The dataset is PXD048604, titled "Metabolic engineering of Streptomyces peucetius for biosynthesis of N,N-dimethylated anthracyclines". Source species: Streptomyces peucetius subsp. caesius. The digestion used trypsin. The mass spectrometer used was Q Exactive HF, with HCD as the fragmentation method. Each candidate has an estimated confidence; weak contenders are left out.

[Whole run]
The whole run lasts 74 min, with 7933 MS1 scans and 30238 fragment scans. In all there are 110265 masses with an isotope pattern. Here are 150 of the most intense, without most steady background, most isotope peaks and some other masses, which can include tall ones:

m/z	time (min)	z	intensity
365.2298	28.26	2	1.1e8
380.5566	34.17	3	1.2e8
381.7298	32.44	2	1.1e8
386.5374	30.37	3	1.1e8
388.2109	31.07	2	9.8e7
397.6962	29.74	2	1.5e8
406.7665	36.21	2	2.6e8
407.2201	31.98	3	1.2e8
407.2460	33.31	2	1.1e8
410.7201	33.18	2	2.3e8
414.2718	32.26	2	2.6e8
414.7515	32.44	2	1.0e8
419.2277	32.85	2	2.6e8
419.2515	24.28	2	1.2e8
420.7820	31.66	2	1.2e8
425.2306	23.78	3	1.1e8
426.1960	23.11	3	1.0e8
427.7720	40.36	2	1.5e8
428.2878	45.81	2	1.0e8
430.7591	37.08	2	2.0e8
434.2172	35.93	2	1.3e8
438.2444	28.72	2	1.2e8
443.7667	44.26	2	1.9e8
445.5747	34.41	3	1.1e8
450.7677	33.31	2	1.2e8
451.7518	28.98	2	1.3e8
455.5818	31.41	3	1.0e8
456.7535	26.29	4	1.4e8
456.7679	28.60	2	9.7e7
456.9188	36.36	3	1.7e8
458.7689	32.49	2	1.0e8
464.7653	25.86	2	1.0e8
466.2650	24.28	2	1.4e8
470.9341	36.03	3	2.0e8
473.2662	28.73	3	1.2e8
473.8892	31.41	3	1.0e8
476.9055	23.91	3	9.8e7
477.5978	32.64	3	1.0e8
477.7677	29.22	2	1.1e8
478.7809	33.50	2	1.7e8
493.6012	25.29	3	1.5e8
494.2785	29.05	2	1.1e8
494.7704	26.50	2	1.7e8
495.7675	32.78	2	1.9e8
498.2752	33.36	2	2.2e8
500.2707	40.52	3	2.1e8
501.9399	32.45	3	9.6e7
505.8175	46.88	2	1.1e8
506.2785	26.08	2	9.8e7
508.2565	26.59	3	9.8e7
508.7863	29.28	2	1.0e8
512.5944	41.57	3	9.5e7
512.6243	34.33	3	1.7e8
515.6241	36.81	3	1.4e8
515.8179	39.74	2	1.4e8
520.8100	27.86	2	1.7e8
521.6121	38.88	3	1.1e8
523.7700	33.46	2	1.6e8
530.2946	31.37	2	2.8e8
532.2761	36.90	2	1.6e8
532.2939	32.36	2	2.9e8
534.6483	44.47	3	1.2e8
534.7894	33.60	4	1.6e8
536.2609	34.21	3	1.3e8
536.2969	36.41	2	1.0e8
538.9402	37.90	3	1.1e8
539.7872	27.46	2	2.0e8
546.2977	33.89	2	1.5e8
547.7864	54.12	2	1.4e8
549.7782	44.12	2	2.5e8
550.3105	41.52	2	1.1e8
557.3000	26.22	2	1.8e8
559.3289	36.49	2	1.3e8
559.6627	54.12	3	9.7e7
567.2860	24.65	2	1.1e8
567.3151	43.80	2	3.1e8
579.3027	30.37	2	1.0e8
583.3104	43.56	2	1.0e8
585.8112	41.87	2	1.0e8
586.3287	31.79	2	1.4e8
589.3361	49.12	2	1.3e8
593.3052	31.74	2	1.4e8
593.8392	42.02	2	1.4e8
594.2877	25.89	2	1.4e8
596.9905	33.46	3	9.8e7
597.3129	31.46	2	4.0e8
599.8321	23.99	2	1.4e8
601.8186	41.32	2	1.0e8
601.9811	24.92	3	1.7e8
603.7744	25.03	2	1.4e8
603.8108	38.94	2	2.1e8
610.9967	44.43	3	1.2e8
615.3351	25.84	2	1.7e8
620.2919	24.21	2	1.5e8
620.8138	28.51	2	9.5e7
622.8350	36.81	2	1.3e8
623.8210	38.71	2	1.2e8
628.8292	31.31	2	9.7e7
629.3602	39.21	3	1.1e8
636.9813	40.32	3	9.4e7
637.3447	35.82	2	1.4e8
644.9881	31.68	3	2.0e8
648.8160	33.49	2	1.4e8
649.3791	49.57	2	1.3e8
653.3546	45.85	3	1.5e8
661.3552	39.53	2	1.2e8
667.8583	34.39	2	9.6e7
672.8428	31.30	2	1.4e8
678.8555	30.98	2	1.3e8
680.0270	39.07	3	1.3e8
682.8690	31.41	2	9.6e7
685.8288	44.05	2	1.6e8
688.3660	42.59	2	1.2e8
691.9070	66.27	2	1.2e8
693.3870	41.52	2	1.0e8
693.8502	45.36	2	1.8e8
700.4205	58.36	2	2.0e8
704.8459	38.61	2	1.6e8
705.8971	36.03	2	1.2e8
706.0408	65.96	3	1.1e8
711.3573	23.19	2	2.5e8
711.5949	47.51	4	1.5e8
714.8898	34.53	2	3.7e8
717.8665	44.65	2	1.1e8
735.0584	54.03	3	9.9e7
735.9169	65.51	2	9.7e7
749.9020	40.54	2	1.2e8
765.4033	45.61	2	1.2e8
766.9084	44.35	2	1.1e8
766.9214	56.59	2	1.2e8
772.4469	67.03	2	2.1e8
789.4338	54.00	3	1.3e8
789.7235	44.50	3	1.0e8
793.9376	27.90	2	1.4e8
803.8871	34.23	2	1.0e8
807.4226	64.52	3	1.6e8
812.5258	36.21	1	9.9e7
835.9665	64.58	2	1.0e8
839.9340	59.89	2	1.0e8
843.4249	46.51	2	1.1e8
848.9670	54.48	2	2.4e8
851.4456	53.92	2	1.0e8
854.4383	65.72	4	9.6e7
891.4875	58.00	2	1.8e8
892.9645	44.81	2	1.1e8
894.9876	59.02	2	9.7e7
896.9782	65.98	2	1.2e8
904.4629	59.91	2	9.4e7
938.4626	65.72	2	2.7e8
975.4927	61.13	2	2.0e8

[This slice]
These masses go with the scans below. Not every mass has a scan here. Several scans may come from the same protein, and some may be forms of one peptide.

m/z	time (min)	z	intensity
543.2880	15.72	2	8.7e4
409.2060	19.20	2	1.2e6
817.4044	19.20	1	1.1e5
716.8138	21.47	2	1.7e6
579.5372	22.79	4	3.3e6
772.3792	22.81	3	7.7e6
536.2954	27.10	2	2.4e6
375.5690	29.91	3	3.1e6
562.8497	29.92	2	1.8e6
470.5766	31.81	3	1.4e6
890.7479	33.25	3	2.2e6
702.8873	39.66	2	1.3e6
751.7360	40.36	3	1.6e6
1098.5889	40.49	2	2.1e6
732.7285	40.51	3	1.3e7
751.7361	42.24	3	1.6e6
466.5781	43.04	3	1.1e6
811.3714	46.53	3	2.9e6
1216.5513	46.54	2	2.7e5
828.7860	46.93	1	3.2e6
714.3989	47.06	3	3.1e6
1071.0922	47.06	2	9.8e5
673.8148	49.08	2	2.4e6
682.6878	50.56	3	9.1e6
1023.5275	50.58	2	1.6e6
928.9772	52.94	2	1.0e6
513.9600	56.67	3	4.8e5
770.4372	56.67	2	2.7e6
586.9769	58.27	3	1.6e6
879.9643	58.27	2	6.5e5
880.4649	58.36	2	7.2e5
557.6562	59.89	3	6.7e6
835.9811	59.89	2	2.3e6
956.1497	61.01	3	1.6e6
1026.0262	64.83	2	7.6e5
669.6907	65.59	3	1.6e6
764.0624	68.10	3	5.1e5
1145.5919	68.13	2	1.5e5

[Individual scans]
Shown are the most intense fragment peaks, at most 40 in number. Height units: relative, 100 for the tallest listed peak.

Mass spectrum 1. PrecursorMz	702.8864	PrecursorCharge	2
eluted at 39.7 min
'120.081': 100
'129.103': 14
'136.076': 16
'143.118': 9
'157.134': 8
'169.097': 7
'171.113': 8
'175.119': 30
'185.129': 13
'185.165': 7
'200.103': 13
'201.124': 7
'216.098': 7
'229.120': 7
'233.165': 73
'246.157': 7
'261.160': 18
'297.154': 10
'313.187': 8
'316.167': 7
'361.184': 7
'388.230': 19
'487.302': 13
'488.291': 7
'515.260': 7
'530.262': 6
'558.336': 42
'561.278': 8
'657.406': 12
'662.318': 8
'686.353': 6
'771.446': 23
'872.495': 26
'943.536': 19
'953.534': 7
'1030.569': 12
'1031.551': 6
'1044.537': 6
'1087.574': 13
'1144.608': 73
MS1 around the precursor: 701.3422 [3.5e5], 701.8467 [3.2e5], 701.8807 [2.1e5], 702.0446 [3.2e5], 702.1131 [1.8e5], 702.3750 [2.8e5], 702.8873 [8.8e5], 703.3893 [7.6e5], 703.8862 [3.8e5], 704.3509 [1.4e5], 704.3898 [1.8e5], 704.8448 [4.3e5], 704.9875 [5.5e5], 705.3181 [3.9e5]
What it could be: {"FLGGSATNVAVAAAR": "99%"}
Labelled peaks: 120.081 [imm(F)] | 143.118 [int LG-CO] | 171.113 [int LG] | 175.119 [y1] | 216.098 [int TN] | 233.165 [a2] | 246.157 [y2] | 261.160 [b2] | 313.187 [int AVAA] | 388.230 [y4] | 487.302 [y5] | 515.260 [b6-H2O] | 558.336 [y6] | 657.406 [y7] | 771.446 [y8] | 872.495 [y9] | 943.536 [y10] | 1030.569 [y11] | 1144.608 [y13]

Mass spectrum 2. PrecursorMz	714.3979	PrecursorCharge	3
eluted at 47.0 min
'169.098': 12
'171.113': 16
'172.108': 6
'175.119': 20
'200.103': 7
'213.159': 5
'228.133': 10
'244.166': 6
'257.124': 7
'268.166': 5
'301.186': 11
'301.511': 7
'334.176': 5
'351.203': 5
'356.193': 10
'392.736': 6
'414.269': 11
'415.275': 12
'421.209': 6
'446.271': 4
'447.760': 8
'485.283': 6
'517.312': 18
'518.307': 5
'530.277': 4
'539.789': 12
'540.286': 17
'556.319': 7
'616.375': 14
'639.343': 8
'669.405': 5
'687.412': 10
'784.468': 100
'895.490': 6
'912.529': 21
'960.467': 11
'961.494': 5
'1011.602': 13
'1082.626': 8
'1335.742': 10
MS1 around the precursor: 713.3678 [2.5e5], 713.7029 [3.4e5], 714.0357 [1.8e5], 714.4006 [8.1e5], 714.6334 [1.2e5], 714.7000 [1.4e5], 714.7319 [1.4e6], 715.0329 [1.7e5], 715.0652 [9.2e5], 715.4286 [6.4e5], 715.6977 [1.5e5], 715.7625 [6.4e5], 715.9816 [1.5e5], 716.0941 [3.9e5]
What it could be: {"VAYSPSLGGQVAVQPAVATAVR": "99%"}
Labelled peaks: 169.098 [int PA] | 171.113 [b2] | 175.119 [y1] | 228.133 [int QV] | 268.166 [int PAV] | 334.176 [b3] | 356.193 [int LGGQ] | 392.736 [y8(2+)] | 421.209 [b4] | 446.271 [y4] | 447.760 [y9-H2O(2+)] | 517.312 [y5] | 616.375 [y6] | 669.405 [y7-H2O] | 687.412 [y7] | 784.468 [y8] | 895.490 [y9-NH3] | 912.529 [y9] | 960.467 [b10] | 1011.602 [y10] | 1082.626 [y11]

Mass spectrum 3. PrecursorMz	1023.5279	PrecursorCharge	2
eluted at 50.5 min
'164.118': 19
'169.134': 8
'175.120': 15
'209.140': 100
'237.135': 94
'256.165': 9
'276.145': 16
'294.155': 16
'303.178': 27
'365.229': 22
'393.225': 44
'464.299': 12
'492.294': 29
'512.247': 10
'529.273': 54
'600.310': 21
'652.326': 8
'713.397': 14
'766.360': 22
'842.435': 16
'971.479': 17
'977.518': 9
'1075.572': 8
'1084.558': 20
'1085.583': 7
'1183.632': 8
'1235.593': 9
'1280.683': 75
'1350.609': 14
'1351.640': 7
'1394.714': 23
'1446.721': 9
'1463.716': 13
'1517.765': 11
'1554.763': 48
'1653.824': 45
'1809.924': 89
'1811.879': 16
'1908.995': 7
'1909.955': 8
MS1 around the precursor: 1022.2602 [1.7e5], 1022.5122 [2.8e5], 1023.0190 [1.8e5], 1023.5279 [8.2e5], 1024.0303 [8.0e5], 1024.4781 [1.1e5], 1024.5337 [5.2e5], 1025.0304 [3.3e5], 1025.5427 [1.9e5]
What it could be: {"HVGVVC[+57.0215]NPVLEELAPEQR": "99%"}
Labelled peaks: 175.120 [y1] | 209.140 [a2] | 237.135 [b2] | 256.165 [int VGV] | 276.145 [b3-H2O] | 294.155 [b3] | 303.178 [y2] | 365.229 [a4] | 393.225 [b4] | 464.299 [a5] | 492.294 [b5] | 512.247 [y4-NH3] | 529.273 [y4] | 600.310 [y5] | 652.326 [b6] | 713.397 [y6] | 766.360 [b7] | 842.435 [y7] | 971.479 [y8] | 1075.572 [b10] | 1084.558 [y9] | 1183.632 [y10] | 1280.683 [y11] | 1394.714 [y12] | 1446.721 [b13] | 1517.765 [b14] | 1554.763 [y13] | 1653.824 [y14] | 1809.924 [y16] | 1908.995 [y17]

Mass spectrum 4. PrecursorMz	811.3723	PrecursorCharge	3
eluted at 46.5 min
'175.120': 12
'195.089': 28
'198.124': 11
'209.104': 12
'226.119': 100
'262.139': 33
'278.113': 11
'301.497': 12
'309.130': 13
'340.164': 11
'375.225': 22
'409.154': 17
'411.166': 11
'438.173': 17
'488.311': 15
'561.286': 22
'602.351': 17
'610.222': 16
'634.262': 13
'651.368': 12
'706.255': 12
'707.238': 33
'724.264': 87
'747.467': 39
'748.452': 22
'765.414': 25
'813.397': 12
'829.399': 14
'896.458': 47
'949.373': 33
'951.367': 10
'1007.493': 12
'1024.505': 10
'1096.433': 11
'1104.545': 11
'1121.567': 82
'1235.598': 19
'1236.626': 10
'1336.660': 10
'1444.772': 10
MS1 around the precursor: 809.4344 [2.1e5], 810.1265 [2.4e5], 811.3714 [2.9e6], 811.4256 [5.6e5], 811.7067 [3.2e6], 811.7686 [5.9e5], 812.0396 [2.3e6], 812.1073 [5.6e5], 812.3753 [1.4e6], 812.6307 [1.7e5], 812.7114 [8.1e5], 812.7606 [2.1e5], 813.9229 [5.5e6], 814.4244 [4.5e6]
What it could be: {"GHNEGDNPQFTNPQMYNLIDK": "99%"}
Labelled peaks: 195.089 [b2] | 198.124 [int PQ-CO] | 226.119 [int PQ] | 262.139 [y2] | 278.113 [int YN] | 309.130 [b3] | 340.164 [int NPQ] | 375.225 [y3] | 409.154 [int MYN] | 411.166 [b8(2+)] | 438.173 [b4] | 488.311 [y4] | 561.286 [y9(2+)] | 602.351 [y5] | 610.222 [b6] | 634.262 [int PQMYN] | 706.255 [b7-H2O] | 707.238 [b7-NH3] | 724.264 [b7] | 765.414 [y6] | 896.458 [y7] | 949.373 [b9] | 1007.493 [y8-NH3] | 1024.505 [y8] | 1096.433 [b10] | 1104.545 [y9-NH3] | 1121.567 [y9] | 1235.598 [y10] | 1336.660 [y11]

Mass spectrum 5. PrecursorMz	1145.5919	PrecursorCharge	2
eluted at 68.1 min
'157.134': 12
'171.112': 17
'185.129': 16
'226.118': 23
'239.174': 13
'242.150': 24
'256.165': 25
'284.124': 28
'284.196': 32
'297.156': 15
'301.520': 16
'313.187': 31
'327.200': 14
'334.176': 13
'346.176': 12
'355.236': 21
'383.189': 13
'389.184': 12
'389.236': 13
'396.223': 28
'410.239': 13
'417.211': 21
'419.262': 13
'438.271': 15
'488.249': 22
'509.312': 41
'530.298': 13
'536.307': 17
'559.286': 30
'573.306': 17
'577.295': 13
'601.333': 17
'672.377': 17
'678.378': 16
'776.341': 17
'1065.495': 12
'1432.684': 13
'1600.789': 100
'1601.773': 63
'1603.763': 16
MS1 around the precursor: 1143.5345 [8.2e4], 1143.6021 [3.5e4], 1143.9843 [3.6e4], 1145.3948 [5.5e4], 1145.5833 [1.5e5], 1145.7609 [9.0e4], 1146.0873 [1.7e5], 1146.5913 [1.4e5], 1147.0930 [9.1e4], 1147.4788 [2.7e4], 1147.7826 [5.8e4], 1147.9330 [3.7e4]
What it could be: {"VAIAATYPADVTEYFAAFLEK": "90%"}
Labelled peaks: 171.112 [b2] | 256.165 [int AIA] | 284.124 [int PAD] | 284.196 [b3] | 327.200 [int AIAA] | 355.236 [b4] | 383.189 [int PADV] | 389.236 [y3] | 509.312 [b6-H2O] | 536.307 [y4] | 672.377 [b7-H2O] | 678.378 [y6] | 1432.684 [y12] | 1600.789 [y14]

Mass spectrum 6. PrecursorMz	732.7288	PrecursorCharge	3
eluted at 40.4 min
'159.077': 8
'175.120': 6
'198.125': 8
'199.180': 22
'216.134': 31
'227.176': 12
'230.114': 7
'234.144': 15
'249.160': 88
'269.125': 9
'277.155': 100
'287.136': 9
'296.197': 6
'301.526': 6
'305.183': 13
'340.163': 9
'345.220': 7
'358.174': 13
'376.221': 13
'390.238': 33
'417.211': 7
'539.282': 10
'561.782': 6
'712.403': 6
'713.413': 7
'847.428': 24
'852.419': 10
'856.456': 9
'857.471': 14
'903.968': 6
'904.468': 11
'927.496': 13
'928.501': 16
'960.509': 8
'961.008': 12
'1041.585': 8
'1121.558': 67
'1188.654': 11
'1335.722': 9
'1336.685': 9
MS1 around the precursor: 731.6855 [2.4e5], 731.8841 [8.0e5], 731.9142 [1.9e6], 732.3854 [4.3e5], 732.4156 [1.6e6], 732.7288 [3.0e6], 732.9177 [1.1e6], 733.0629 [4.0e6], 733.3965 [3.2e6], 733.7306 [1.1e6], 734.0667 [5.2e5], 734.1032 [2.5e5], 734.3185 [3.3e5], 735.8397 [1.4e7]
What it could be: {"YLLISAAGASKPTAGNAAYAASK": "90%"}
Labelled peaks: 159.077 [int SA] | 199.180 [int LL-CO] | 216.134 [y2-H2O] | 227.176 [int LL] | 230.114 [int SAA] | 234.144 [y2] | 249.160 [a2] | 277.155 [b2] | 287.136 [int SAAG] | 305.183 [y3] | 376.221 [y4] | 390.238 [b3] | 539.282 [y5] | 847.428 [y19(2+)] | 852.419 [y9] | 903.968 [y20(2+)] | 904.468 [y20(2+) 13C] | 960.509 [y21(2+)] | 961.008 [y21(2+) 13C] | 1121.558 [y12] | 1336.685 [y14]

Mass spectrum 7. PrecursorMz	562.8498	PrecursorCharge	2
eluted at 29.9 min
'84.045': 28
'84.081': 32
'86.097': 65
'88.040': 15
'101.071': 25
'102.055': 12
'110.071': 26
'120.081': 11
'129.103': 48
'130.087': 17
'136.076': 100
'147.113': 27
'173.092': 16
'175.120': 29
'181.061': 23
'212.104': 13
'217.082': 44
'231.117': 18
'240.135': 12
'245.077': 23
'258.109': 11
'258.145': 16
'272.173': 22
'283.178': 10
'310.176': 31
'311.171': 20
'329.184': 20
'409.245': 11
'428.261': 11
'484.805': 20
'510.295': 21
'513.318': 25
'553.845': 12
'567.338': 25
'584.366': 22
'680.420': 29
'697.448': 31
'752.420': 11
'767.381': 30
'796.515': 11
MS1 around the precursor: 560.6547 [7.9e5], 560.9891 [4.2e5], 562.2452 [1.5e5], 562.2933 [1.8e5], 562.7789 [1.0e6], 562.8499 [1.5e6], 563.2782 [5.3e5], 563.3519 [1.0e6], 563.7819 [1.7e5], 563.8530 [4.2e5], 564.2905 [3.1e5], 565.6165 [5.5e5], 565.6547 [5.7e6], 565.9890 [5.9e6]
What it could be: {"VGTAVLGVRPR": "99%"}
Labelled peaks: 86.097 [imm(L/I)] | 129.103 [a2] | 173.092 [int TA] | 175.120 [y1] | 240.135 [b3-H2O] | 258.145 [b3] | 272.173 [y2] | 311.171 [b4-H2O] | 329.184 [b4] | 484.805 [y9(2+)] | 513.318 [y10(2+)] | 553.845 [parent-H2O(2+)] | 567.338 [y5-NH3] | 584.366 [y5] | 680.420 [y6-NH3] | 697.448 [y6] | 796.515 [y7]

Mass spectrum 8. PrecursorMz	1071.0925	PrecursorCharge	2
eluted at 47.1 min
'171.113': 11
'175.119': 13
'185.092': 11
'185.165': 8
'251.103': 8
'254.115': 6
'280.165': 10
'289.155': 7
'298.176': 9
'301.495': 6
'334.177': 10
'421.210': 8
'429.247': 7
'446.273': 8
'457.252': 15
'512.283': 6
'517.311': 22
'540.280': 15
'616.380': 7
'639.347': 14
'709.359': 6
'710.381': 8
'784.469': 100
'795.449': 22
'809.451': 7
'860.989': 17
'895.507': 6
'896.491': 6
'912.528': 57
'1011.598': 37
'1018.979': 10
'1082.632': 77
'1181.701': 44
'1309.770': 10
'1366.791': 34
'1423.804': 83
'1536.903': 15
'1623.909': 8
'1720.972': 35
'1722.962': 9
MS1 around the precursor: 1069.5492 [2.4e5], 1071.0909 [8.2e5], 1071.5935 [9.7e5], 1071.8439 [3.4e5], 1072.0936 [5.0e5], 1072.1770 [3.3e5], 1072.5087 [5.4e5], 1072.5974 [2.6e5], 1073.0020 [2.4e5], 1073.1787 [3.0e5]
Same neutral mass as scan 2, in a different charge state and at about the same time. Recurring here: that scan's y1, y4, y5, y6, y8, y9, y10 and y11.
What it could be: {"VAYSPSLGGQVAVQPAVATAVR": "99%"}
Labelled peaks: 171.113 [b2] | 175.119 [y1] | 185.092 [int SP] | 251.103 [int YS] | 280.165 [int PSL-H2O] | 298.176 [int PSL] | 334.177 [b3] | 421.210 [b4] | 429.247 [y4-NH3] | 446.273 [y4] | 517.311 [y5] | 540.280 [int PSLGGQ] | 616.380 [y6] | 784.469 [y8] | 860.989 [y18(2+)] | 895.507 [y9-NH3] | 912.528 [y9] | 1011.598 [y10] | 1082.632 [y11] | 1181.701 [y12] | 1309.770 [y13] | 1366.791 [y14] | 1423.804 [y15] | 1623.909 [y17] | 1720.972 [y18]

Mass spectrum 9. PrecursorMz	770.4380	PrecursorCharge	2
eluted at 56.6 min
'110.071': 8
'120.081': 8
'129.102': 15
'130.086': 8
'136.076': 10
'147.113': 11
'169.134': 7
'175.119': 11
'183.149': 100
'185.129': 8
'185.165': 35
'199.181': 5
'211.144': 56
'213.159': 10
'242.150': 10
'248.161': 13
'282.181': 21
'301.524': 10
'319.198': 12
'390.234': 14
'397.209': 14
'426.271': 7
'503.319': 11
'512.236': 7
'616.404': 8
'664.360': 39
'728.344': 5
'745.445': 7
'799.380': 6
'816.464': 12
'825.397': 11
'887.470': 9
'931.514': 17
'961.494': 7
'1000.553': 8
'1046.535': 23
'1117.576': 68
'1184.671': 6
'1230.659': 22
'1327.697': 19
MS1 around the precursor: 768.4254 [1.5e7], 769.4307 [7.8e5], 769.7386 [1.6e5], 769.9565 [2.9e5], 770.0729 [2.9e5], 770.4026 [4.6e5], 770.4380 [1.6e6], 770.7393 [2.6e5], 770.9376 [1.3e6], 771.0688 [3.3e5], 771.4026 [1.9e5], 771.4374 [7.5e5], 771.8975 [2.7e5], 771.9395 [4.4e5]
What it could be: {"IVPLADDAELLAATK": "99%"}
Labelled peaks: 129.102 [y1-H2O] | 130.086 [y1-NH3] | 147.113 [y1] | 183.149 [int PL-CO] | 185.129 [int LA] | 185.165 [a2] | 211.144 [int PL] | 213.159 [b2] | 248.161 [y2] | 282.181 [int PLA] | 319.198 [y3] | 390.234 [y4] | 397.209 [int PLAD] | 503.319 [y5] | 512.236 [int PLADD] | 616.404 [y6] | 664.360 [y13(2+)] | 745.445 [y7] | 931.514 [y9] | 1046.535 [y10] | 1117.576 [y11] | 1230.659 [y12] | 1327.697 [y13]

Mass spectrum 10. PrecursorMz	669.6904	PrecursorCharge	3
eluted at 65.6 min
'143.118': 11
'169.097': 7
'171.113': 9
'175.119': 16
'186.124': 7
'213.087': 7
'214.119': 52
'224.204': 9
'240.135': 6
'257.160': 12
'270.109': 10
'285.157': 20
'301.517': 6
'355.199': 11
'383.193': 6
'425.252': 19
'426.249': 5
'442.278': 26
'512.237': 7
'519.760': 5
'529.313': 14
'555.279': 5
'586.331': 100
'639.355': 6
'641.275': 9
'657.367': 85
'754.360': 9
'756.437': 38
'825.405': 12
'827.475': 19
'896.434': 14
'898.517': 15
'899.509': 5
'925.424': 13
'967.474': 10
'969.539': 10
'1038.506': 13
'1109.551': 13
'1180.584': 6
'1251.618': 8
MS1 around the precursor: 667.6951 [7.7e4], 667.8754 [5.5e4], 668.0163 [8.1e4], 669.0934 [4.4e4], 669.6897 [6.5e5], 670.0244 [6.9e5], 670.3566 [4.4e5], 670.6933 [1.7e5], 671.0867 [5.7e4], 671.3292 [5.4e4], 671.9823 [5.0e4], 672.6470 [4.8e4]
What it could be: {"GGVAPDGIEELAAAVAGSPGLR": "99%"}
Labelled peaks: 143.118 [int VA-CO] | 169.097 [int AP] | 171.113 [int VA] | 175.119 [y1] | 186.124 [a3] | 213.087 [int PD] | 214.119 [b3] | 257.160 [a4] | 270.109 [int PDG] | 285.157 [b4] | 355.199 [int SPGL] | 383.193 [int VAPD] | 425.252 [y4-NH3] | 442.278 [y4] | 512.237 [int PDGIE] | 529.313 [y5] | 586.331 [y6] | 639.355 [y7-H2O] | 641.275 [int PDGIEE] | 657.367 [y7] | 756.437 [y8] | 827.475 [y9] | 898.517 [y10] | 925.424 [b10] | 969.539 [y11] | 1038.506 [b11] | 1109.551 [b12] | 1180.584 [b13] | 1251.618 [b14]

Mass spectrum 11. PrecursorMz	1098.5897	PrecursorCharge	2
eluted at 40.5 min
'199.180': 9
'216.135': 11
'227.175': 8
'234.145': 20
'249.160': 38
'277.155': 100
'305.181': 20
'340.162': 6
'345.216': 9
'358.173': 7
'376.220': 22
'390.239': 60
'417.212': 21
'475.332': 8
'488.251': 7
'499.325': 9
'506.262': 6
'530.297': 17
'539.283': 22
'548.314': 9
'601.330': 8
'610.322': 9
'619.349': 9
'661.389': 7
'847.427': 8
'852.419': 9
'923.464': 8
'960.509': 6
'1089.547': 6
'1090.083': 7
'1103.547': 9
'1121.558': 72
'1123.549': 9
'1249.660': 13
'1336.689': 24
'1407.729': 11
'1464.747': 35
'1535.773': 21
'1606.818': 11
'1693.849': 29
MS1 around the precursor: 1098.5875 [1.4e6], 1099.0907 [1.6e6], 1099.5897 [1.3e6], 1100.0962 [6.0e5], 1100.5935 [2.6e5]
Same neutral mass as scan 6, in a different charge state and at about the same time. Recurring here: that scan's y3, y4, y5, y9, y12, y14, y19(2+) and y21(2+).
What it could be: {"YLLISAAGASKPTAGNAAYAASK": "99%"}
Labelled peaks: 199.180 [int LL-CO] | 216.135 [y2-H2O] | 227.175 [int LL] | 234.145 [y2] | 249.160 [a2] | 277.155 [b2] | 305.181 [y3] | 376.220 [y4] | 390.239 [b3] | 539.283 [y5] | 610.322 [y6] | 661.389 [b6] | 847.427 [y19(2+)] | 852.419 [y9] | 923.464 [y10] | 960.509 [y21(2+)] | 1090.083 [parent-NH3(2+)] | 1103.547 [y12-H2O] | 1121.558 [y12] | 1249.660 [y13] | 1336.689 [y14] | 1407.729 [y15] | 1464.747 [y16] | 1535.773 [y17] | 1606.818 [y18] | 1693.849 [y19]

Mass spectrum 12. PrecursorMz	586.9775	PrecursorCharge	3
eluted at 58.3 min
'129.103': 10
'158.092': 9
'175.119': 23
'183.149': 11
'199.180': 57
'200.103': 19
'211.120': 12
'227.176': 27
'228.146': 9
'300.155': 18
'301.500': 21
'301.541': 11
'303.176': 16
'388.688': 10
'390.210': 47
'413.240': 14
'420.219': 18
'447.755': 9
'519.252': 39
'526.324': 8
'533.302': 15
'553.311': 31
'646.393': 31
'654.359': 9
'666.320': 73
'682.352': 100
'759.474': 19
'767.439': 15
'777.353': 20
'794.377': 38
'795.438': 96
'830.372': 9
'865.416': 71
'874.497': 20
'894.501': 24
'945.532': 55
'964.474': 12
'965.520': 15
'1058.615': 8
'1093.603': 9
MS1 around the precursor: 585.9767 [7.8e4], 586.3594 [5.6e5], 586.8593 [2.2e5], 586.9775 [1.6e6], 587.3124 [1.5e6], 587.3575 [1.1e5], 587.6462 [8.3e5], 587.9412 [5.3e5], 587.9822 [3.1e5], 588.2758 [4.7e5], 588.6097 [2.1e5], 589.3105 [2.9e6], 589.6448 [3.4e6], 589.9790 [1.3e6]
What it could be: {"ARPIDELVAQFESGAR": "99%"}
Labelled peaks: 158.092 [y1-NH3] | 175.119 [y1] | 200.103 [int AQ] | 211.120 [b2-NH3] | 228.146 [b2] | 303.176 [y3] | 388.688 [y7-H2O(2+)] | 390.210 [y4] | 447.755 [b8(2+)] | 519.252 [y5] | 553.311 [b5] | 654.359 [a6] | 666.320 [y6] | 682.352 [b6] | 767.439 [a7] | 777.353 [y7-NH3] | 794.377 [y7] | 795.438 [b7] | 865.416 [y8] | 894.501 [b8] | 964.474 [y9] | 1093.603 [b10]
Looks chimeric with: LLADILISASR/2 at m/z 586.36, with 227.176 [b2] | 413.240 [b4] | 420.219 [y4] | 526.324 [b5] | 533.302 [y5] | 646.393 [y6] | 759.474 [y7] | 874.497 [y8] | 945.532 [y9] | 1058.615 [y10]

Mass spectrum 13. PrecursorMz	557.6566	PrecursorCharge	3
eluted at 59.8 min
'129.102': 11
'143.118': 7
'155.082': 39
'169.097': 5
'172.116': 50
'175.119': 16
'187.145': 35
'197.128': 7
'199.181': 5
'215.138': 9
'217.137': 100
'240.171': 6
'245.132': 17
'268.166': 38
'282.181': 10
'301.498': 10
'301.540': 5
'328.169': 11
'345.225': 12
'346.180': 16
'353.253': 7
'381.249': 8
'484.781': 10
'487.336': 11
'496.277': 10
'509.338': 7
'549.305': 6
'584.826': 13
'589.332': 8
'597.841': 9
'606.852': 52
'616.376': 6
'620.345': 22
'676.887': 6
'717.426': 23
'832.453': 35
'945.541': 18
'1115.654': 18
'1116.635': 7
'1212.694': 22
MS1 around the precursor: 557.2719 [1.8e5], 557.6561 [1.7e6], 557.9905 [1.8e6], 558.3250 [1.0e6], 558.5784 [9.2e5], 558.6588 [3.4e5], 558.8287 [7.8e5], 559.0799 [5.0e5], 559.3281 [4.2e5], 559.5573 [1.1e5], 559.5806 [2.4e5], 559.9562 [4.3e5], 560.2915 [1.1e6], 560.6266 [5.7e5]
What it could be: {"MITLPGLLDTEAIRK": "99%"}
Labelled peaks: 129.102 [y1-H2O] | 155.082 [int PG] | 187.145 [int IT-CO] | 197.128 [int IT-H2O] | 215.138 [int IT] | 217.137 [a2] | 245.132 [b2] | 268.166 [int LPG] | 328.169 [b3-H2O] | 346.180 [b3] | 381.249 [int LPGL] | 487.336 [y4] | 496.277 [int PGLLD] | 597.841 [y11-H2O(2+)] | 606.852 [y11(2+)] | 616.376 [y5] | 717.426 [y6] | 832.453 [y7] | 945.541 [y8] | 1212.694 [y11]

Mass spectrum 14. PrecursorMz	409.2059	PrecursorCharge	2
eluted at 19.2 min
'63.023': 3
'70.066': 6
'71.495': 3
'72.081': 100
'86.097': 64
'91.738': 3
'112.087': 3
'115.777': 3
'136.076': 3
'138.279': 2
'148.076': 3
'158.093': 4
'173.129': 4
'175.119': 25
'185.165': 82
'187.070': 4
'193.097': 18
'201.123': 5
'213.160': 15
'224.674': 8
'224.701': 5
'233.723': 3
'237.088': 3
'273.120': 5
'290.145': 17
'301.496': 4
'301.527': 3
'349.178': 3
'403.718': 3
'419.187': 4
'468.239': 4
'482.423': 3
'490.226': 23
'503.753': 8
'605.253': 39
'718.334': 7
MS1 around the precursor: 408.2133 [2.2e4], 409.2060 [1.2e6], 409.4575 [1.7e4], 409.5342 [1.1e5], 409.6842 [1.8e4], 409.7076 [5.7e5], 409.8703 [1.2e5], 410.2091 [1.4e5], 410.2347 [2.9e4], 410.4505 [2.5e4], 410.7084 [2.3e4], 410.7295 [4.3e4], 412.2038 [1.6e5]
What it could be: {"VLDAEDR": "99%"}
Labelled peaks: 72.081 [imm(V)] | 86.097 [imm(L/I)] | 112.087 [imm(R-NH3)] | 158.093 [y1-NH3] | 175.119 [y1] | 185.165 [a2] | 187.070 [int DA] | 213.160 [b2] | 273.120 [y2-NH3] | 290.145 [y2] | 419.187 [y3] | 490.226 [y4] | 605.253 [y5] | 718.334 [y6]

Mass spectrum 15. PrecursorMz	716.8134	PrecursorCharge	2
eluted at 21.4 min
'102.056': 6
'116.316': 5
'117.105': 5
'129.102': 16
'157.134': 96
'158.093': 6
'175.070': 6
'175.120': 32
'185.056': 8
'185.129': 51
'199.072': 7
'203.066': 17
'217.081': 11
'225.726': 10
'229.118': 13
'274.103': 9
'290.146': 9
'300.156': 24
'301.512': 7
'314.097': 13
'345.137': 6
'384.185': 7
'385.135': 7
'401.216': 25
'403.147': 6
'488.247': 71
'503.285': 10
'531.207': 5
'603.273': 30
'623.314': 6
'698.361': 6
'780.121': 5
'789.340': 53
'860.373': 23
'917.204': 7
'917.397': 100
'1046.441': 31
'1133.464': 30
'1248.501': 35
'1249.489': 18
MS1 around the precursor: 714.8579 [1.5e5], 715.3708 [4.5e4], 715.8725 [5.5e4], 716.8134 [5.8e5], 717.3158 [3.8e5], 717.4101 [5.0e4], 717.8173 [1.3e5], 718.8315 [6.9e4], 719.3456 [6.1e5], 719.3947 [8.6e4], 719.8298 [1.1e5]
What it could be: {"ALDSEGAADDSPER": "99%"}
Labelled peaks: 102.056 [imm(E)] | 157.134 [a2] | 158.093 [y1-NH3] | 175.070 [int DS-CO] | 175.120 [y1] | 185.056 [int DS-H2O] | 185.129 [b2] | 199.072 [int SE-H2O] | 203.066 [int DS] | 217.081 [int SE] | 229.118 [int LD] | 274.103 [int SEG] | 300.156 [b3] | 384.185 [y3-NH3] | 401.216 [y3] | 488.247 [y4] | 603.273 [y5] | 789.340 [y7] | 860.373 [y8] | 917.397 [y9] | 1046.441 [y10] | 1133.464 [y11] | 1248.501 [y12]

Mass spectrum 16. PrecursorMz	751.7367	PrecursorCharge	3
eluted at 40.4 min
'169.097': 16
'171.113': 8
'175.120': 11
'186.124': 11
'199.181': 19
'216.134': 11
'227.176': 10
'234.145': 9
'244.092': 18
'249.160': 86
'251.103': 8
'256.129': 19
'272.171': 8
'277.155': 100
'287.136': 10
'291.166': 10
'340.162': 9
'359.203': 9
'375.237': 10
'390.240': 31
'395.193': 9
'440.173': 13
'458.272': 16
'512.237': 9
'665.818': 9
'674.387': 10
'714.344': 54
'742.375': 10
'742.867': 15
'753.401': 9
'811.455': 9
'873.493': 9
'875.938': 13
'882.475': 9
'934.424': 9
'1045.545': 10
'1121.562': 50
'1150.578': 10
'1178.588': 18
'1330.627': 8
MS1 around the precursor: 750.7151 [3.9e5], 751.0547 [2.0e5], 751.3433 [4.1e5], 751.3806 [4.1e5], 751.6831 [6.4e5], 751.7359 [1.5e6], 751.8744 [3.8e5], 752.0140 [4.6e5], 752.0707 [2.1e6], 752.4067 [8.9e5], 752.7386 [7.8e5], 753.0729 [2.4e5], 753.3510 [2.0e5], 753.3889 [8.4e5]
What it could be: {"YLLISAAGASK[+57.0215]PTAGNAAYAASK": "35%", "anything else": "65%"}
Labelled peaks: 199.181 [int LL-CO] | 216.134 [y2-H2O] | 227.176 [int LL] | 234.145 [y2] | 249.160 [a2] | 277.155 [b2] | 287.136 [int SAAG] | 390.240 [b3] | 875.938 [y19(2+)] | 1121.562 [y12]

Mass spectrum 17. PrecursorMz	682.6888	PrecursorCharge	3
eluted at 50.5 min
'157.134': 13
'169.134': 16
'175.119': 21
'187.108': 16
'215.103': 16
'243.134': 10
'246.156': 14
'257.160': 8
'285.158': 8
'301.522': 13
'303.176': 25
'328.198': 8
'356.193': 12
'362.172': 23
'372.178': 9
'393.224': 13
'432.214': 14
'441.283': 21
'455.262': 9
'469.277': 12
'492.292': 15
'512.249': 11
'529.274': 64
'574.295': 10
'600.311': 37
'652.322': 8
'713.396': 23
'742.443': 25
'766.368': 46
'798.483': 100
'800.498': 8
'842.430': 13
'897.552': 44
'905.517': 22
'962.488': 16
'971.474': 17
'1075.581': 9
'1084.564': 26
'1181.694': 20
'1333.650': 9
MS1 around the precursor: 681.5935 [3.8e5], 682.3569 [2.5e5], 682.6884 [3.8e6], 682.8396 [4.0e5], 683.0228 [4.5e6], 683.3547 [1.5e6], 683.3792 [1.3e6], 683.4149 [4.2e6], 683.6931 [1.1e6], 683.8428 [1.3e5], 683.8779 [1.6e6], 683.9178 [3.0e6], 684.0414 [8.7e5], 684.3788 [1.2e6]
The same neutral mass as scan 3, at another charge and at about the same time. Shared peaks include that scan's y1, y2, y4, y5, y6, y7, y8 and y9.
What it could be: {"HVGVVC[+57.0215]NPVLEELAPEQR": "99%"}
Labelled peaks: 175.119 [y1] | 243.134 [int LE] | 303.176 [y2] | 372.178 [int LEE] | 393.224 [b4] | 432.214 [y3] | 492.292 [b5] | 512.249 [y4-NH3] | 529.274 [y4] | 600.311 [y5] | 652.322 [b6] | 713.396 [y6] | 766.368 [b7] | 842.430 [y7] | 962.488 [b9] | 971.474 [y8] | 1075.581 [b10] | 1084.564 [y9] | 1333.650 [b12]
Looks chimeric with: ALGGGIVPVSAVVAR/2 at m/z 683.42, with 246.156 [y2] | 356.193 [b5] | 469.277 [b6] | 798.483 [y8] | 897.552 [y9] | 1181.694 [y13]

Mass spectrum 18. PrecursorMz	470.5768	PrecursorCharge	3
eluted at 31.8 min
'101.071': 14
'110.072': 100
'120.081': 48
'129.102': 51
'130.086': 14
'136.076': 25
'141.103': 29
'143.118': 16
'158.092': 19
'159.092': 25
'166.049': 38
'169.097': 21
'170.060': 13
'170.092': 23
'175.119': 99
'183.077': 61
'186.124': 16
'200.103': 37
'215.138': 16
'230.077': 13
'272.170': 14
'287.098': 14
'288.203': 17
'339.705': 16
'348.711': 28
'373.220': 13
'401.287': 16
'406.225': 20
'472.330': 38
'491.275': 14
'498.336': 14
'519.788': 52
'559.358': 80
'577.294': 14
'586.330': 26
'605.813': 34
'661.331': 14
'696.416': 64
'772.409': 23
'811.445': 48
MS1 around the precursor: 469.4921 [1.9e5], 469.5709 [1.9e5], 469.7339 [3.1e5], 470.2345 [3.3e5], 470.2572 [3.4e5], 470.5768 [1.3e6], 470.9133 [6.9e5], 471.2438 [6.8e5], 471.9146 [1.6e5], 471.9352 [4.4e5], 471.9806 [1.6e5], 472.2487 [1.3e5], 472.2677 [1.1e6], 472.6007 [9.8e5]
What it could be: {"AQGDGGLDHSALLR": "99%"}
Labelled peaks: 101.071 [imm(Q)] | 110.072 [imm(H)] | 158.092 [y1-NH3] | 175.119 [y1] | 183.077 [b2-NH3] | 200.103 [b2] | 230.077 [int GDG] | 287.098 [int GDGG] | 288.203 [y2] | 339.705 [y6-H2O(2+)] | 348.711 [y6(2+)] | 401.287 [y3] | 406.225 [y7(2+)] | 491.275 [y9(2+)] | 519.788 [y10(2+)] | 559.358 [y5] | 605.813 [y12(2+)] | 661.331 [y13-NH3(2+)] | 696.416 [y6] | 811.445 [y7]

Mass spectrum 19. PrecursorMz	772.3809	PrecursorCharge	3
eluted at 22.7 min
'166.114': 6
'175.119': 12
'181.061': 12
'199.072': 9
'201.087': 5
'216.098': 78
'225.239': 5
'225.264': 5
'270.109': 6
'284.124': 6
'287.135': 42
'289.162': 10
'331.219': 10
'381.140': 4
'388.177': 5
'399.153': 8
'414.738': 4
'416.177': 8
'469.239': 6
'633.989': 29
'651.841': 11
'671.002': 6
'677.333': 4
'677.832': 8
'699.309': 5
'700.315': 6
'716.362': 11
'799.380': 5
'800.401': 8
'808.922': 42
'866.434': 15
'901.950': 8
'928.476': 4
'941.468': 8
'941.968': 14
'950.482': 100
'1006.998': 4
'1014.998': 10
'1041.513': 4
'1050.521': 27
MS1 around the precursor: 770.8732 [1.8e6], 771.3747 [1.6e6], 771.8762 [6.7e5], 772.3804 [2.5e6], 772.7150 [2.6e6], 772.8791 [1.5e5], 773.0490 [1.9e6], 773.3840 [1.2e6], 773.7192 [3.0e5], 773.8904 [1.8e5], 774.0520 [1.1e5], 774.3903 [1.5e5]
What it could be: {"SQAEPADGKEGASASTPSLAERR": "99%"}
Labelled peaks: 166.114 [y2(2+)] | 175.119 [y1] | 199.072 [b2-NH3] | 201.087 [int AE] | 216.098 [b2] | 270.109 [b3-NH3] | 284.124 [int PAD] | 287.135 [b3] | 331.219 [y2] | 399.153 [b4-NH3] | 414.738 [y7(2+)] | 416.177 [b4] | 469.239 [int PADGK] | 651.841 [y13(2+)] | 716.362 [y14(2+)] | 800.401 [y16-NH3(2+)] | 808.922 [y16(2+)] | 866.434 [y17(2+)] | 901.950 [y18(2+)] | 941.468 [y19-H2O(2+)] | 941.968 [y19-NH3(2+)] | 950.482 [y19(2+)] | 1014.998 [y20(2+)] | 1041.513 [y21-H2O(2+)] | 1050.521 [y21(2+)]

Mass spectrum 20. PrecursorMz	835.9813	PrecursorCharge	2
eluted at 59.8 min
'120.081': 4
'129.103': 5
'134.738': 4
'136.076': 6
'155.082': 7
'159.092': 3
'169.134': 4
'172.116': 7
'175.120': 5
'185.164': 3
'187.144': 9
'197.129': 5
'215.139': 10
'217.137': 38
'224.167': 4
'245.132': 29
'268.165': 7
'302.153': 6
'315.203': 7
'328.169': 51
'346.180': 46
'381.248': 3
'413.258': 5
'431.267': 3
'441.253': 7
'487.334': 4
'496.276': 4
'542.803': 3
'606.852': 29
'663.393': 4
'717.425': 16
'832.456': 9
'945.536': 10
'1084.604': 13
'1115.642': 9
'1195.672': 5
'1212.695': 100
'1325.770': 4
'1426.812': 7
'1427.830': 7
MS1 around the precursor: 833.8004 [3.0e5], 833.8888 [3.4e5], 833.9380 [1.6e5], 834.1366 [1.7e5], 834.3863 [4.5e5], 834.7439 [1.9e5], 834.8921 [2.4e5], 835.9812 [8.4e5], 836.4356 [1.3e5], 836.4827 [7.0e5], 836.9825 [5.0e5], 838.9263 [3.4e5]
Same neutral mass as scan 13, in a different charge state and at about the same time. Shared peaks include that scan's b2, b3, y4, y6, y7, y8, y11 and y11(2+).
What it could be: {"MITLPGLLDTEAIRK": "99%"}
Labelled peaks: 129.103 [y1-H2O] | 155.082 [int PG] | 187.144 [int IT-CO] | 197.129 [int IT-H2O] | 215.139 [int IT] | 217.137 [a2] | 245.132 [b2] | 268.165 [int LPG] | 328.169 [b3-H2O] | 346.180 [b3] | 381.248 [int LPGL] | 441.253 [b4-H2O] | 487.334 [y4] | 496.276 [int PGLLD] | 606.852 [y11(2+)] | 663.393 [y12(2+)] | 717.425 [y6] | 832.456 [y7] | 945.536 [y8] | 1115.642 [y10] | 1195.672 [y11-NH3] | 1212.695 [y11] | 1325.770 [y12]

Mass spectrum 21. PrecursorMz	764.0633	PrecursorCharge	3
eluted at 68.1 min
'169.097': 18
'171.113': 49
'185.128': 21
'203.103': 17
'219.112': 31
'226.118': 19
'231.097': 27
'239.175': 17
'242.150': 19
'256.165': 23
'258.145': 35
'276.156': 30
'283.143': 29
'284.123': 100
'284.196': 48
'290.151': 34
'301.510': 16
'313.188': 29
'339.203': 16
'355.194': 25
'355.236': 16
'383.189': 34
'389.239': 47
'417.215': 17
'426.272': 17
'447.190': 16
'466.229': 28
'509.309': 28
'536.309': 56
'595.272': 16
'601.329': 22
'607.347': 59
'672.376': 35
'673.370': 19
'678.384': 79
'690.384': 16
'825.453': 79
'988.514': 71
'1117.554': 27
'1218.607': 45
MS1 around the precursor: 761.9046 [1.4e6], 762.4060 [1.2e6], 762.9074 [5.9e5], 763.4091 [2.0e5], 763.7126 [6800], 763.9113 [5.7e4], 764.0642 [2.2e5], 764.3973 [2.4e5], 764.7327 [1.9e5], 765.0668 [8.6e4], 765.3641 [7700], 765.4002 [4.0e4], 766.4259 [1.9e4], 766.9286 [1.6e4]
The same neutral mass as scan 5, at another charge and at about the same time. Shared peaks include that scan's b2, b3, b4, y3, y4 and y6.
What it could be: {"VAIAATYPADVTEYFAAFLEK": "99%"}
Labelled peaks: 169.097 [int PA] | 171.113 [b2] | 185.128 [int AI] | 203.103 [int TE-CO] | 219.112 [int FA] | 231.097 [int TE] | 256.165 [int AIA] | 258.145 [y2-H2O] | 276.156 [y2] | 284.123 [int PAD] | 284.196 [b3] | 290.151 [int FAA] | 355.236 [b4] | 389.239 [y3] | 426.272 [b5] | 447.190 [int YPAD] | 509.309 [b6-H2O] | 536.309 [y4] | 607.347 [y5] | 672.376 [b7-H2O] | 678.384 [y6] | 690.384 [b7] | 825.453 [y7] | 988.514 [y8] | 1117.554 [y9] | 1218.607 [y10]

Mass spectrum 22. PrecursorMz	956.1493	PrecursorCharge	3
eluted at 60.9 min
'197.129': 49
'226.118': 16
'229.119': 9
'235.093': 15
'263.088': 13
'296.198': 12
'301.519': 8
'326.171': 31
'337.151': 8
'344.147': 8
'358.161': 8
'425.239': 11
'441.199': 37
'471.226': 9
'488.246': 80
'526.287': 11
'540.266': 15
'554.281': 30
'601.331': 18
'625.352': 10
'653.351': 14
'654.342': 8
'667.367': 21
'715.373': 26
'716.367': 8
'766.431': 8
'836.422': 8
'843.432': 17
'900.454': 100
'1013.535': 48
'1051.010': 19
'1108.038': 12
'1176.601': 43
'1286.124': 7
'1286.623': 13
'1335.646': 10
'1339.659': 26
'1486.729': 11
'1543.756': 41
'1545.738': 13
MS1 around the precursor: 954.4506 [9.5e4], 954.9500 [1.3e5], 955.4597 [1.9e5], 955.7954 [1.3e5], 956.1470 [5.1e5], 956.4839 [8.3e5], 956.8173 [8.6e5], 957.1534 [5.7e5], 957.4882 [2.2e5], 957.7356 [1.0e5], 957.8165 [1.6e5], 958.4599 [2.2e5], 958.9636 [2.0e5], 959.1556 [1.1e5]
What it could be: {"VPVEDLLGEENKGFYYLGQNLPSER": "99%"}
Labelled peaks: 197.129 [b2] | 229.119 [int VE] | 296.198 [b3] | 326.171 [int PVE] | 344.147 [int VED] | 358.161 [int EDL] | 425.239 [b4] | 441.199 [int PVED] | 488.246 [y4] | 540.266 [b5] | 554.281 [int PVEDL] | 601.331 [y5] | 625.352 [a6] | 653.351 [b6] | 667.367 [int PVEDLL] | 715.373 [y6] | 766.431 [b7] | 836.422 [y14(2+)] | 843.432 [y7] | 900.454 [y8] | 1013.535 [y9] | 1051.010 [y18(2+)] | 1176.601 [y10] | 1286.124 [y22(2+)] | 1286.623 [y22(2+) 13C] | 1335.646 [y23(2+)] | 1339.659 [y11] | 1486.729 [y12] | 1543.756 [y13]

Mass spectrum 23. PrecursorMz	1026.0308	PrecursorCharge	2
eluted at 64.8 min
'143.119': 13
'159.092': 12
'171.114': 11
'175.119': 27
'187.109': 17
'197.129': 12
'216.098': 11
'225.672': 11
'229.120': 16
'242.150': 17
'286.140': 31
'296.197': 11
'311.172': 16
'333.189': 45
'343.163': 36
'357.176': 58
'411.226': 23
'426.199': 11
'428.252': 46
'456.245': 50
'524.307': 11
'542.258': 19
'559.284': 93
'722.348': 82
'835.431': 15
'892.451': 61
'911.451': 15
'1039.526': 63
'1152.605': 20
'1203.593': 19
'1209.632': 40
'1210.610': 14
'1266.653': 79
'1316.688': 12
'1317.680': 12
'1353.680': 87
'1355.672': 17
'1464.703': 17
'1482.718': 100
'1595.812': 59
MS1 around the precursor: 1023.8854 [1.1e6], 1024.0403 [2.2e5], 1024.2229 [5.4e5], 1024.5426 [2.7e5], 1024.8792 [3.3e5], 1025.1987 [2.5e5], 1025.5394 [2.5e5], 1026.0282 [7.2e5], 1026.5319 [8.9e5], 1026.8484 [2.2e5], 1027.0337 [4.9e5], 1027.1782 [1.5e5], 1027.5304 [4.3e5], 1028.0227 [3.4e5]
What it could be: {"AGIDVIESGGLFGIYPEGTR": "99%"}
Labelled peaks: 143.119 [int GI-CO] | 171.114 [int GI] | 175.119 [y1] | 229.120 [int ID] | 242.150 [b3] | 286.140 [int GID] | 333.189 [y3] | 357.176 [b4] | 428.252 [a5] | 456.245 [b5] | 542.258 [y5-NH3] | 559.284 [y5] | 722.348 [y6] | 835.431 [y7] | 892.451 [y8] | 1039.526 [y9] | 1152.605 [y10] | 1209.632 [y11] | 1266.653 [y12] | 1353.680 [y13] | 1464.703 [y14-H2O] | 1482.718 [y14] | 1595.812 [y15]

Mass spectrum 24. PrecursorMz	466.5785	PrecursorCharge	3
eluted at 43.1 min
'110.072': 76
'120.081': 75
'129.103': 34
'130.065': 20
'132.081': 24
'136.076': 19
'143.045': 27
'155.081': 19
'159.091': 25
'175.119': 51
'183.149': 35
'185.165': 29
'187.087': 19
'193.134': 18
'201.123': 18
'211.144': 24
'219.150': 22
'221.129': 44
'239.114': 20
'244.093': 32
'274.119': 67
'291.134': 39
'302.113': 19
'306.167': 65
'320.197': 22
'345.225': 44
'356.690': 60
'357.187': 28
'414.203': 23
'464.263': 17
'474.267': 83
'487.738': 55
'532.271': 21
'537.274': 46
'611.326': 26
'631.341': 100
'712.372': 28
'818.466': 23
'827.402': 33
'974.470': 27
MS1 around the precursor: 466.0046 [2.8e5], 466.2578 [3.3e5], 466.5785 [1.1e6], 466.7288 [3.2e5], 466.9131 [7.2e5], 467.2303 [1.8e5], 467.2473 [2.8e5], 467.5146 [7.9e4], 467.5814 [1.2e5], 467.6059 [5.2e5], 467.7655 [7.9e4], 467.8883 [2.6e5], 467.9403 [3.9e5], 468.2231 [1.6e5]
What it could be: {"NPLVFDTHELGR": "99%"}
Labelled peaks: 110.072 [imm(H)] | 120.081 [imm(F)] | 175.119 [y1] | 183.149 [int PL-CO] | 211.144 [int PL] | 239.114 [int TH] | 306.167 [y5(2+)] | 345.225 [y3] | 356.690 [y6(2+)] | 414.203 [y7(2+)] | 474.267 [y4] | 487.738 [y8(2+)] | 537.274 [y9(2+)] | 611.326 [y5] | 712.372 [y6] | 827.402 [y7] | 974.470 [y8]

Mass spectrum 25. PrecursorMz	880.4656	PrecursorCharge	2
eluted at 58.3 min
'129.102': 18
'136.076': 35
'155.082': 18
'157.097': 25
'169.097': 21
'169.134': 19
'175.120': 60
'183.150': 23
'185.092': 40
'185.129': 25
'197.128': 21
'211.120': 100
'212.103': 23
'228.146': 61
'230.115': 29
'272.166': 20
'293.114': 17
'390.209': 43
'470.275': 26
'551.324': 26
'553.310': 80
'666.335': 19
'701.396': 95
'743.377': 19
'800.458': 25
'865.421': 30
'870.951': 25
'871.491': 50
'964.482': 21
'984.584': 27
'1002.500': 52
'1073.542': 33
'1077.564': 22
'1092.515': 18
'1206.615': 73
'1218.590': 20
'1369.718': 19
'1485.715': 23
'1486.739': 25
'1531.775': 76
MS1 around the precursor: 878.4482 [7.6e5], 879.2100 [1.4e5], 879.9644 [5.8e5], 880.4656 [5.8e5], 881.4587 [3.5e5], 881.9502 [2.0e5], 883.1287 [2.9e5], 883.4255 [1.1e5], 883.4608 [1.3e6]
What it could be: {"ARPIDELVAQFESGAR selected as M+1": "90%"}
Labelled peaks: 175.120 [y1] | 211.120 [b2-NH3] | 228.146 [b2] | 390.209 [y4] | 553.310 [b5] | 865.421 [y8] | 870.951 [parent-H2O(2+)] | 964.482 [y9] | 1077.564 [y10] | 1206.615 [y11] | 1369.718 [b12] | 1531.775 [y14]

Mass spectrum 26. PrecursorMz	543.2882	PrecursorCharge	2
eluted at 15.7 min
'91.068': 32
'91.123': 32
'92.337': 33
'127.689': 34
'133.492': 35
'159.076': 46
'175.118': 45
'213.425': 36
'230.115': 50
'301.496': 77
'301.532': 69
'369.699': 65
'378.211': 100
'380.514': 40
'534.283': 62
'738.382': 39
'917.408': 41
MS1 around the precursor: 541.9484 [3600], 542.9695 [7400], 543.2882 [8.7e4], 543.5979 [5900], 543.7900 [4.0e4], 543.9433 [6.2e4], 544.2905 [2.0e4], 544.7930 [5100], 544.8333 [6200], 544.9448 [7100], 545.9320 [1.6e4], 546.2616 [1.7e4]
What it could be: no reliable match

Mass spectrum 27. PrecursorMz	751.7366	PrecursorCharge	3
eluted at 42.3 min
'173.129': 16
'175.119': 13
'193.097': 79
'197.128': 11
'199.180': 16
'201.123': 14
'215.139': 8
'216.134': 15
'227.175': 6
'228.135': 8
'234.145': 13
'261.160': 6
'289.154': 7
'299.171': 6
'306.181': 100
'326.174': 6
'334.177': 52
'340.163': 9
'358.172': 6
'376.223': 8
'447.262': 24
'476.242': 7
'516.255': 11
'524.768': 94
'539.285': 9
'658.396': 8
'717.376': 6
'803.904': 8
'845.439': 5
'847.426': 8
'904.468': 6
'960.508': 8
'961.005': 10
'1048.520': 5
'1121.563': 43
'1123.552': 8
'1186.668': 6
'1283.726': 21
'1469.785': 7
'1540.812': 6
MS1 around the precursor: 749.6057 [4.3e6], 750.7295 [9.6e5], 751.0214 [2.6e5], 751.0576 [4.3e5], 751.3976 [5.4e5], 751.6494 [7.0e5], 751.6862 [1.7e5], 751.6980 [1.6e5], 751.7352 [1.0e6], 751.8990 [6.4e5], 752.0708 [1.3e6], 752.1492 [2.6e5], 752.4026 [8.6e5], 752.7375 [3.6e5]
What it could be: {"[+57.0215]-YLLISAAGASKPTAGNAAYAASK": "35%", "anything else": "65%"}
Labelled peaks: 173.129 [int IS-CO] | 193.097 [a1] | 199.180 [int LL-CO] | 201.123 [int IS] | 216.134 [y2-H2O] | 227.175 [int LL] | 234.145 [y2] | 306.181 [a2] | 334.177 [b2] | 376.223 [y4] | 447.262 [b3] | 539.285 [y5] | 803.904 [y18(2+)] | 847.426 [y19(2+)] | 960.508 [y21(2+)] | 961.005 [y21(2+) 13C] | 1121.563 [y12]

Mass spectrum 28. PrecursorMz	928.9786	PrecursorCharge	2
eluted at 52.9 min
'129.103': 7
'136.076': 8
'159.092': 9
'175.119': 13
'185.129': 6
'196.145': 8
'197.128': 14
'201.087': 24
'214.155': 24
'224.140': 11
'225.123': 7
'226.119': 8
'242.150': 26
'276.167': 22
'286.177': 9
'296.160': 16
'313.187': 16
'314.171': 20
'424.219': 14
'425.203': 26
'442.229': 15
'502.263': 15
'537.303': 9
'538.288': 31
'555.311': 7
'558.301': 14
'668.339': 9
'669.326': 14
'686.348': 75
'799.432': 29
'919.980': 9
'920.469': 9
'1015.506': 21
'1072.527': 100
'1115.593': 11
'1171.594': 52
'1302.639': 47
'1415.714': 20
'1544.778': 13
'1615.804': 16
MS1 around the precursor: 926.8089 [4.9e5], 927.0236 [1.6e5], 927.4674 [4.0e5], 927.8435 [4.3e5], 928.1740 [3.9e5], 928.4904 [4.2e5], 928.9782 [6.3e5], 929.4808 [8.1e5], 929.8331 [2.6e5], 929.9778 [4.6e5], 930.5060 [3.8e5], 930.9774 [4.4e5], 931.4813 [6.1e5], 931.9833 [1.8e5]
What it could be: {"QLAELMVGSELPSPETR": "99%"}
Labelled peaks: 175.119 [y1] | 185.129 [int LA] | 201.087 [int AE] | 214.155 [a2] | 224.140 [b2-H2O] | 225.123 [b2-NH3] | 242.150 [b2] | 276.167 [y2] | 296.160 [b3-NH3] | 313.187 [b3] | 314.171 [int LAE] | 424.219 [b4-H2O] | 425.203 [b4-NH3] | 442.229 [b4] | 502.263 [y4] | 537.303 [b5-H2O] | 538.288 [b5-NH3] | 555.311 [b5] | 668.339 [b6-H2O] | 669.326 [b6-NH3] | 686.348 [b6] | 799.432 [y7] | 920.469 [parent-NH3(2+)] | 1015.506 [y9] | 1072.527 [y10] | 1171.594 [b11] | 1302.639 [y12] | 1415.714 [y13] | 1615.804 [y15]

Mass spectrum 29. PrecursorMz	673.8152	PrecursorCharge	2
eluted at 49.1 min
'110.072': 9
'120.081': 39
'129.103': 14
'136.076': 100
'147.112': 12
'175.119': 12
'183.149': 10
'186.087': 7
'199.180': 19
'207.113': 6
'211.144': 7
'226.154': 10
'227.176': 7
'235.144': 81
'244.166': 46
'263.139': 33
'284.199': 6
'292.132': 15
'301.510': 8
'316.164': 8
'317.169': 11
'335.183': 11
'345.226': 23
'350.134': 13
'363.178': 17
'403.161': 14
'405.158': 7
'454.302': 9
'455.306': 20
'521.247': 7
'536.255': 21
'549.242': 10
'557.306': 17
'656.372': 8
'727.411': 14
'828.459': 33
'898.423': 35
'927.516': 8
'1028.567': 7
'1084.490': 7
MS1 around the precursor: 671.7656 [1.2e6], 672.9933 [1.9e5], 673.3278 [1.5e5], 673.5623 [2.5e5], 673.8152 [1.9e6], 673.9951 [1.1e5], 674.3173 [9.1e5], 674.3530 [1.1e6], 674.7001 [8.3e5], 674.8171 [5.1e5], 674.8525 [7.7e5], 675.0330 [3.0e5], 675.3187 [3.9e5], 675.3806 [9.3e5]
What it could be: {"VYADPAGHPFC[+57.0215]L": "65%", "anything else": "35%"}
Labelled peaks: 110.072 [imm(H)] | 120.081 [imm(F)] | 136.076 [imm(Y)] | 235.144 [a2] | 263.139 [b2] | 292.132 [y2] | 316.164 [b3-H2O] | 350.134 [int YAD] | 363.178 [int PAGH] | 405.158 [int PFC[+57.0215]] | 536.255 [y4] | 898.423 [y8] | 1084.490 [y10]

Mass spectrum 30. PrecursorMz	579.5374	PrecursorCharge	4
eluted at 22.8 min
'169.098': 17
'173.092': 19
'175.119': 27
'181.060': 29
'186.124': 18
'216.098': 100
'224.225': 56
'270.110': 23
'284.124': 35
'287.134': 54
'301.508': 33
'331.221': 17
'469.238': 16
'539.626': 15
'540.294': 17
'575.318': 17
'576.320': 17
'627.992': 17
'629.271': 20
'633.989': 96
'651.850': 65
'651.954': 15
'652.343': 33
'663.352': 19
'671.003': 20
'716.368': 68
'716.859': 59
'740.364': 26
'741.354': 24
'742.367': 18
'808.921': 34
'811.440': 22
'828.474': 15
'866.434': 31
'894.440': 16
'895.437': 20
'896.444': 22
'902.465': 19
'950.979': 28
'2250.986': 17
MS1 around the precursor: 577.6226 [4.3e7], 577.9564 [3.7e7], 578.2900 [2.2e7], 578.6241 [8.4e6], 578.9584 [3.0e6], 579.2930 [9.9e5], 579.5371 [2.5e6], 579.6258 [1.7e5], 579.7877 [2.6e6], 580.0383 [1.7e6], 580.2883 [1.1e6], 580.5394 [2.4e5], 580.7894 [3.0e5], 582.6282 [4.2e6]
The same neutral mass as scan 19, in a different charge state and at about the same time. Shared peaks include scan 19's b2, b3, y1, y2, y13(2+), y14(2+), y16(2+) and y17(2+).
What it could be: {"SQAEPADGKEGASASTPSLAERR": "90%"}
Labelled peaks: 169.098 [int PA] | 175.119 [y1] | 186.124 [int GK] | 216.098 [b2] | 270.110 [b3-NH3] | 284.124 [int PAD] | 287.134 [b3] | 331.221 [y2] | 469.238 [int PADGK] | 539.626 [y16(3+)] | 633.989 [y19(3+)] | 651.850 [y13(2+)] | 716.368 [y14(2+)] | 808.921 [y16(2+)] | 811.440 [y7-NH3] | 828.474 [y7] | 866.434 [y17(2+)]

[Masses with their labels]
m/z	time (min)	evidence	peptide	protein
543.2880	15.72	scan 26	unlabelled	-
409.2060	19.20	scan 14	VLDAEDR	VOC family protein (A0ABY6I6L4)
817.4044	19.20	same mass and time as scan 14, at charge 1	VLDAEDR	VOC family protein (A0ABY6I6L4)
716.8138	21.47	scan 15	ALDSEGAADDSPER	-
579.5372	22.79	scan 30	SQAEPADGKEGASASTPSLAERR	-
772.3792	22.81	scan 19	SQAEPADGKEGASASTPSLAERR	-
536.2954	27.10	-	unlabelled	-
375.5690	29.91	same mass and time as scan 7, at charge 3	VGTAVLGVRPR	Pyridoxal phosphate homeostasis protein (A0ABY6I3R0)
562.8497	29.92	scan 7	VGTAVLGVRPR	Pyridoxal phosphate homeostasis protein (A0ABY6I3R0)
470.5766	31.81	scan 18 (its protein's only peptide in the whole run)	AQGDGGLDHSALLR	2-hydroxy-3-oxopropionate reductase (A0ABY6IE81) (rests on one peptide)
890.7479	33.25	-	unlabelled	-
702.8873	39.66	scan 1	FLGGSATNVAVAAAR	-
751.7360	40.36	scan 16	YLLISAAGASK[+57.0215]PTAGNAAYAASK (only a guess)	-
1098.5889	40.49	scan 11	YLLISAAGASKPTAGNAAYAASK	-
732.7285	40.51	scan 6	YLLISAAGASKPTAGNAAYAASK	-
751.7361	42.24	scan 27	[+57.0215]-YLLISAAGASKPTAGNAAYAASK (only a guess)	-
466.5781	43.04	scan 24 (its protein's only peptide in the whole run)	NPLVFDTHELGR	DUF177 domain-containing protein (A0ABY6IIX8) (rests on one peptide)
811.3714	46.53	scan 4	GHNEGDNPQFTNPQMYNLIDK	-
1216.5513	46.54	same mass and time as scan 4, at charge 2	GHNEGDNPQFTNPQMYNLIDK	-
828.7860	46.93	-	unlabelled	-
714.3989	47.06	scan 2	VAYSPSLGGQVAVQPAVATAVR	-
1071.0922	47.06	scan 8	VAYSPSLGGQVAVQPAVATAVR	-
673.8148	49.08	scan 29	VYADPAGHPFC[+57.0215]L (uncertain)	VOC family protein (A0ABY6I6L4), if the peptide is right
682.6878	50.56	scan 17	HVGVVC[+57.0215]NPVLEELAPEQR	-
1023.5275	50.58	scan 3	HVGVVC[+57.0215]NPVLEELAPEQR	-
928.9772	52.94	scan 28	QLAELMVGSELPSPETR	-
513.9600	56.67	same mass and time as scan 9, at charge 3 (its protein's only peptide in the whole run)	IVPLADDAELLAATK	Uroporphyrinogen-III synthase (A0ABY6I6M6) (rests on one peptide)
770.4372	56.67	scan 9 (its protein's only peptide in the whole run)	IVPLADDAELLAATK	Uroporphyrinogen-III synthase (A0ABY6I6M6) (rests on one peptide)
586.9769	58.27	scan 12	ARPIDELVAQFESGAR	-
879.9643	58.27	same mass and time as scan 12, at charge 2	ARPIDELVAQFESGAR	-
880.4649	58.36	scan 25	ARPIDELVAQFESGAR selected as M+1	-
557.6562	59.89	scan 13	MITLPGLLDTEAIRK	-
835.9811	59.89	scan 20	MITLPGLLDTEAIRK	-
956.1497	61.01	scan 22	VPVEDLLGEENKGFYYLGQNLPSER	-
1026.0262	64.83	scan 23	AGIDVIESGGLFGIYPEGTR	1-acyl-sn-glycerol-3-phosphate acyltransferase (A0ABY6IHG3)
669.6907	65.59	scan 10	GGVAPDGIEELAAAVAGSPGLR	Pyridoxal phosphate homeostasis protein (A0ABY6I3R0)
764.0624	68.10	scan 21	VAIAATYPADVTEYFAAFLEK	-
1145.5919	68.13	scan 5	VAIAATYPADVTEYFAAFLEK	-

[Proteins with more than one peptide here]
- Scans 7 and 10: 2 peptides of Pyridoxal phosphate homeostasis protein (OGH68_09075, A0ABY6I3R0). These scans cover residues 143-164 and 227-237 of its 239 residues.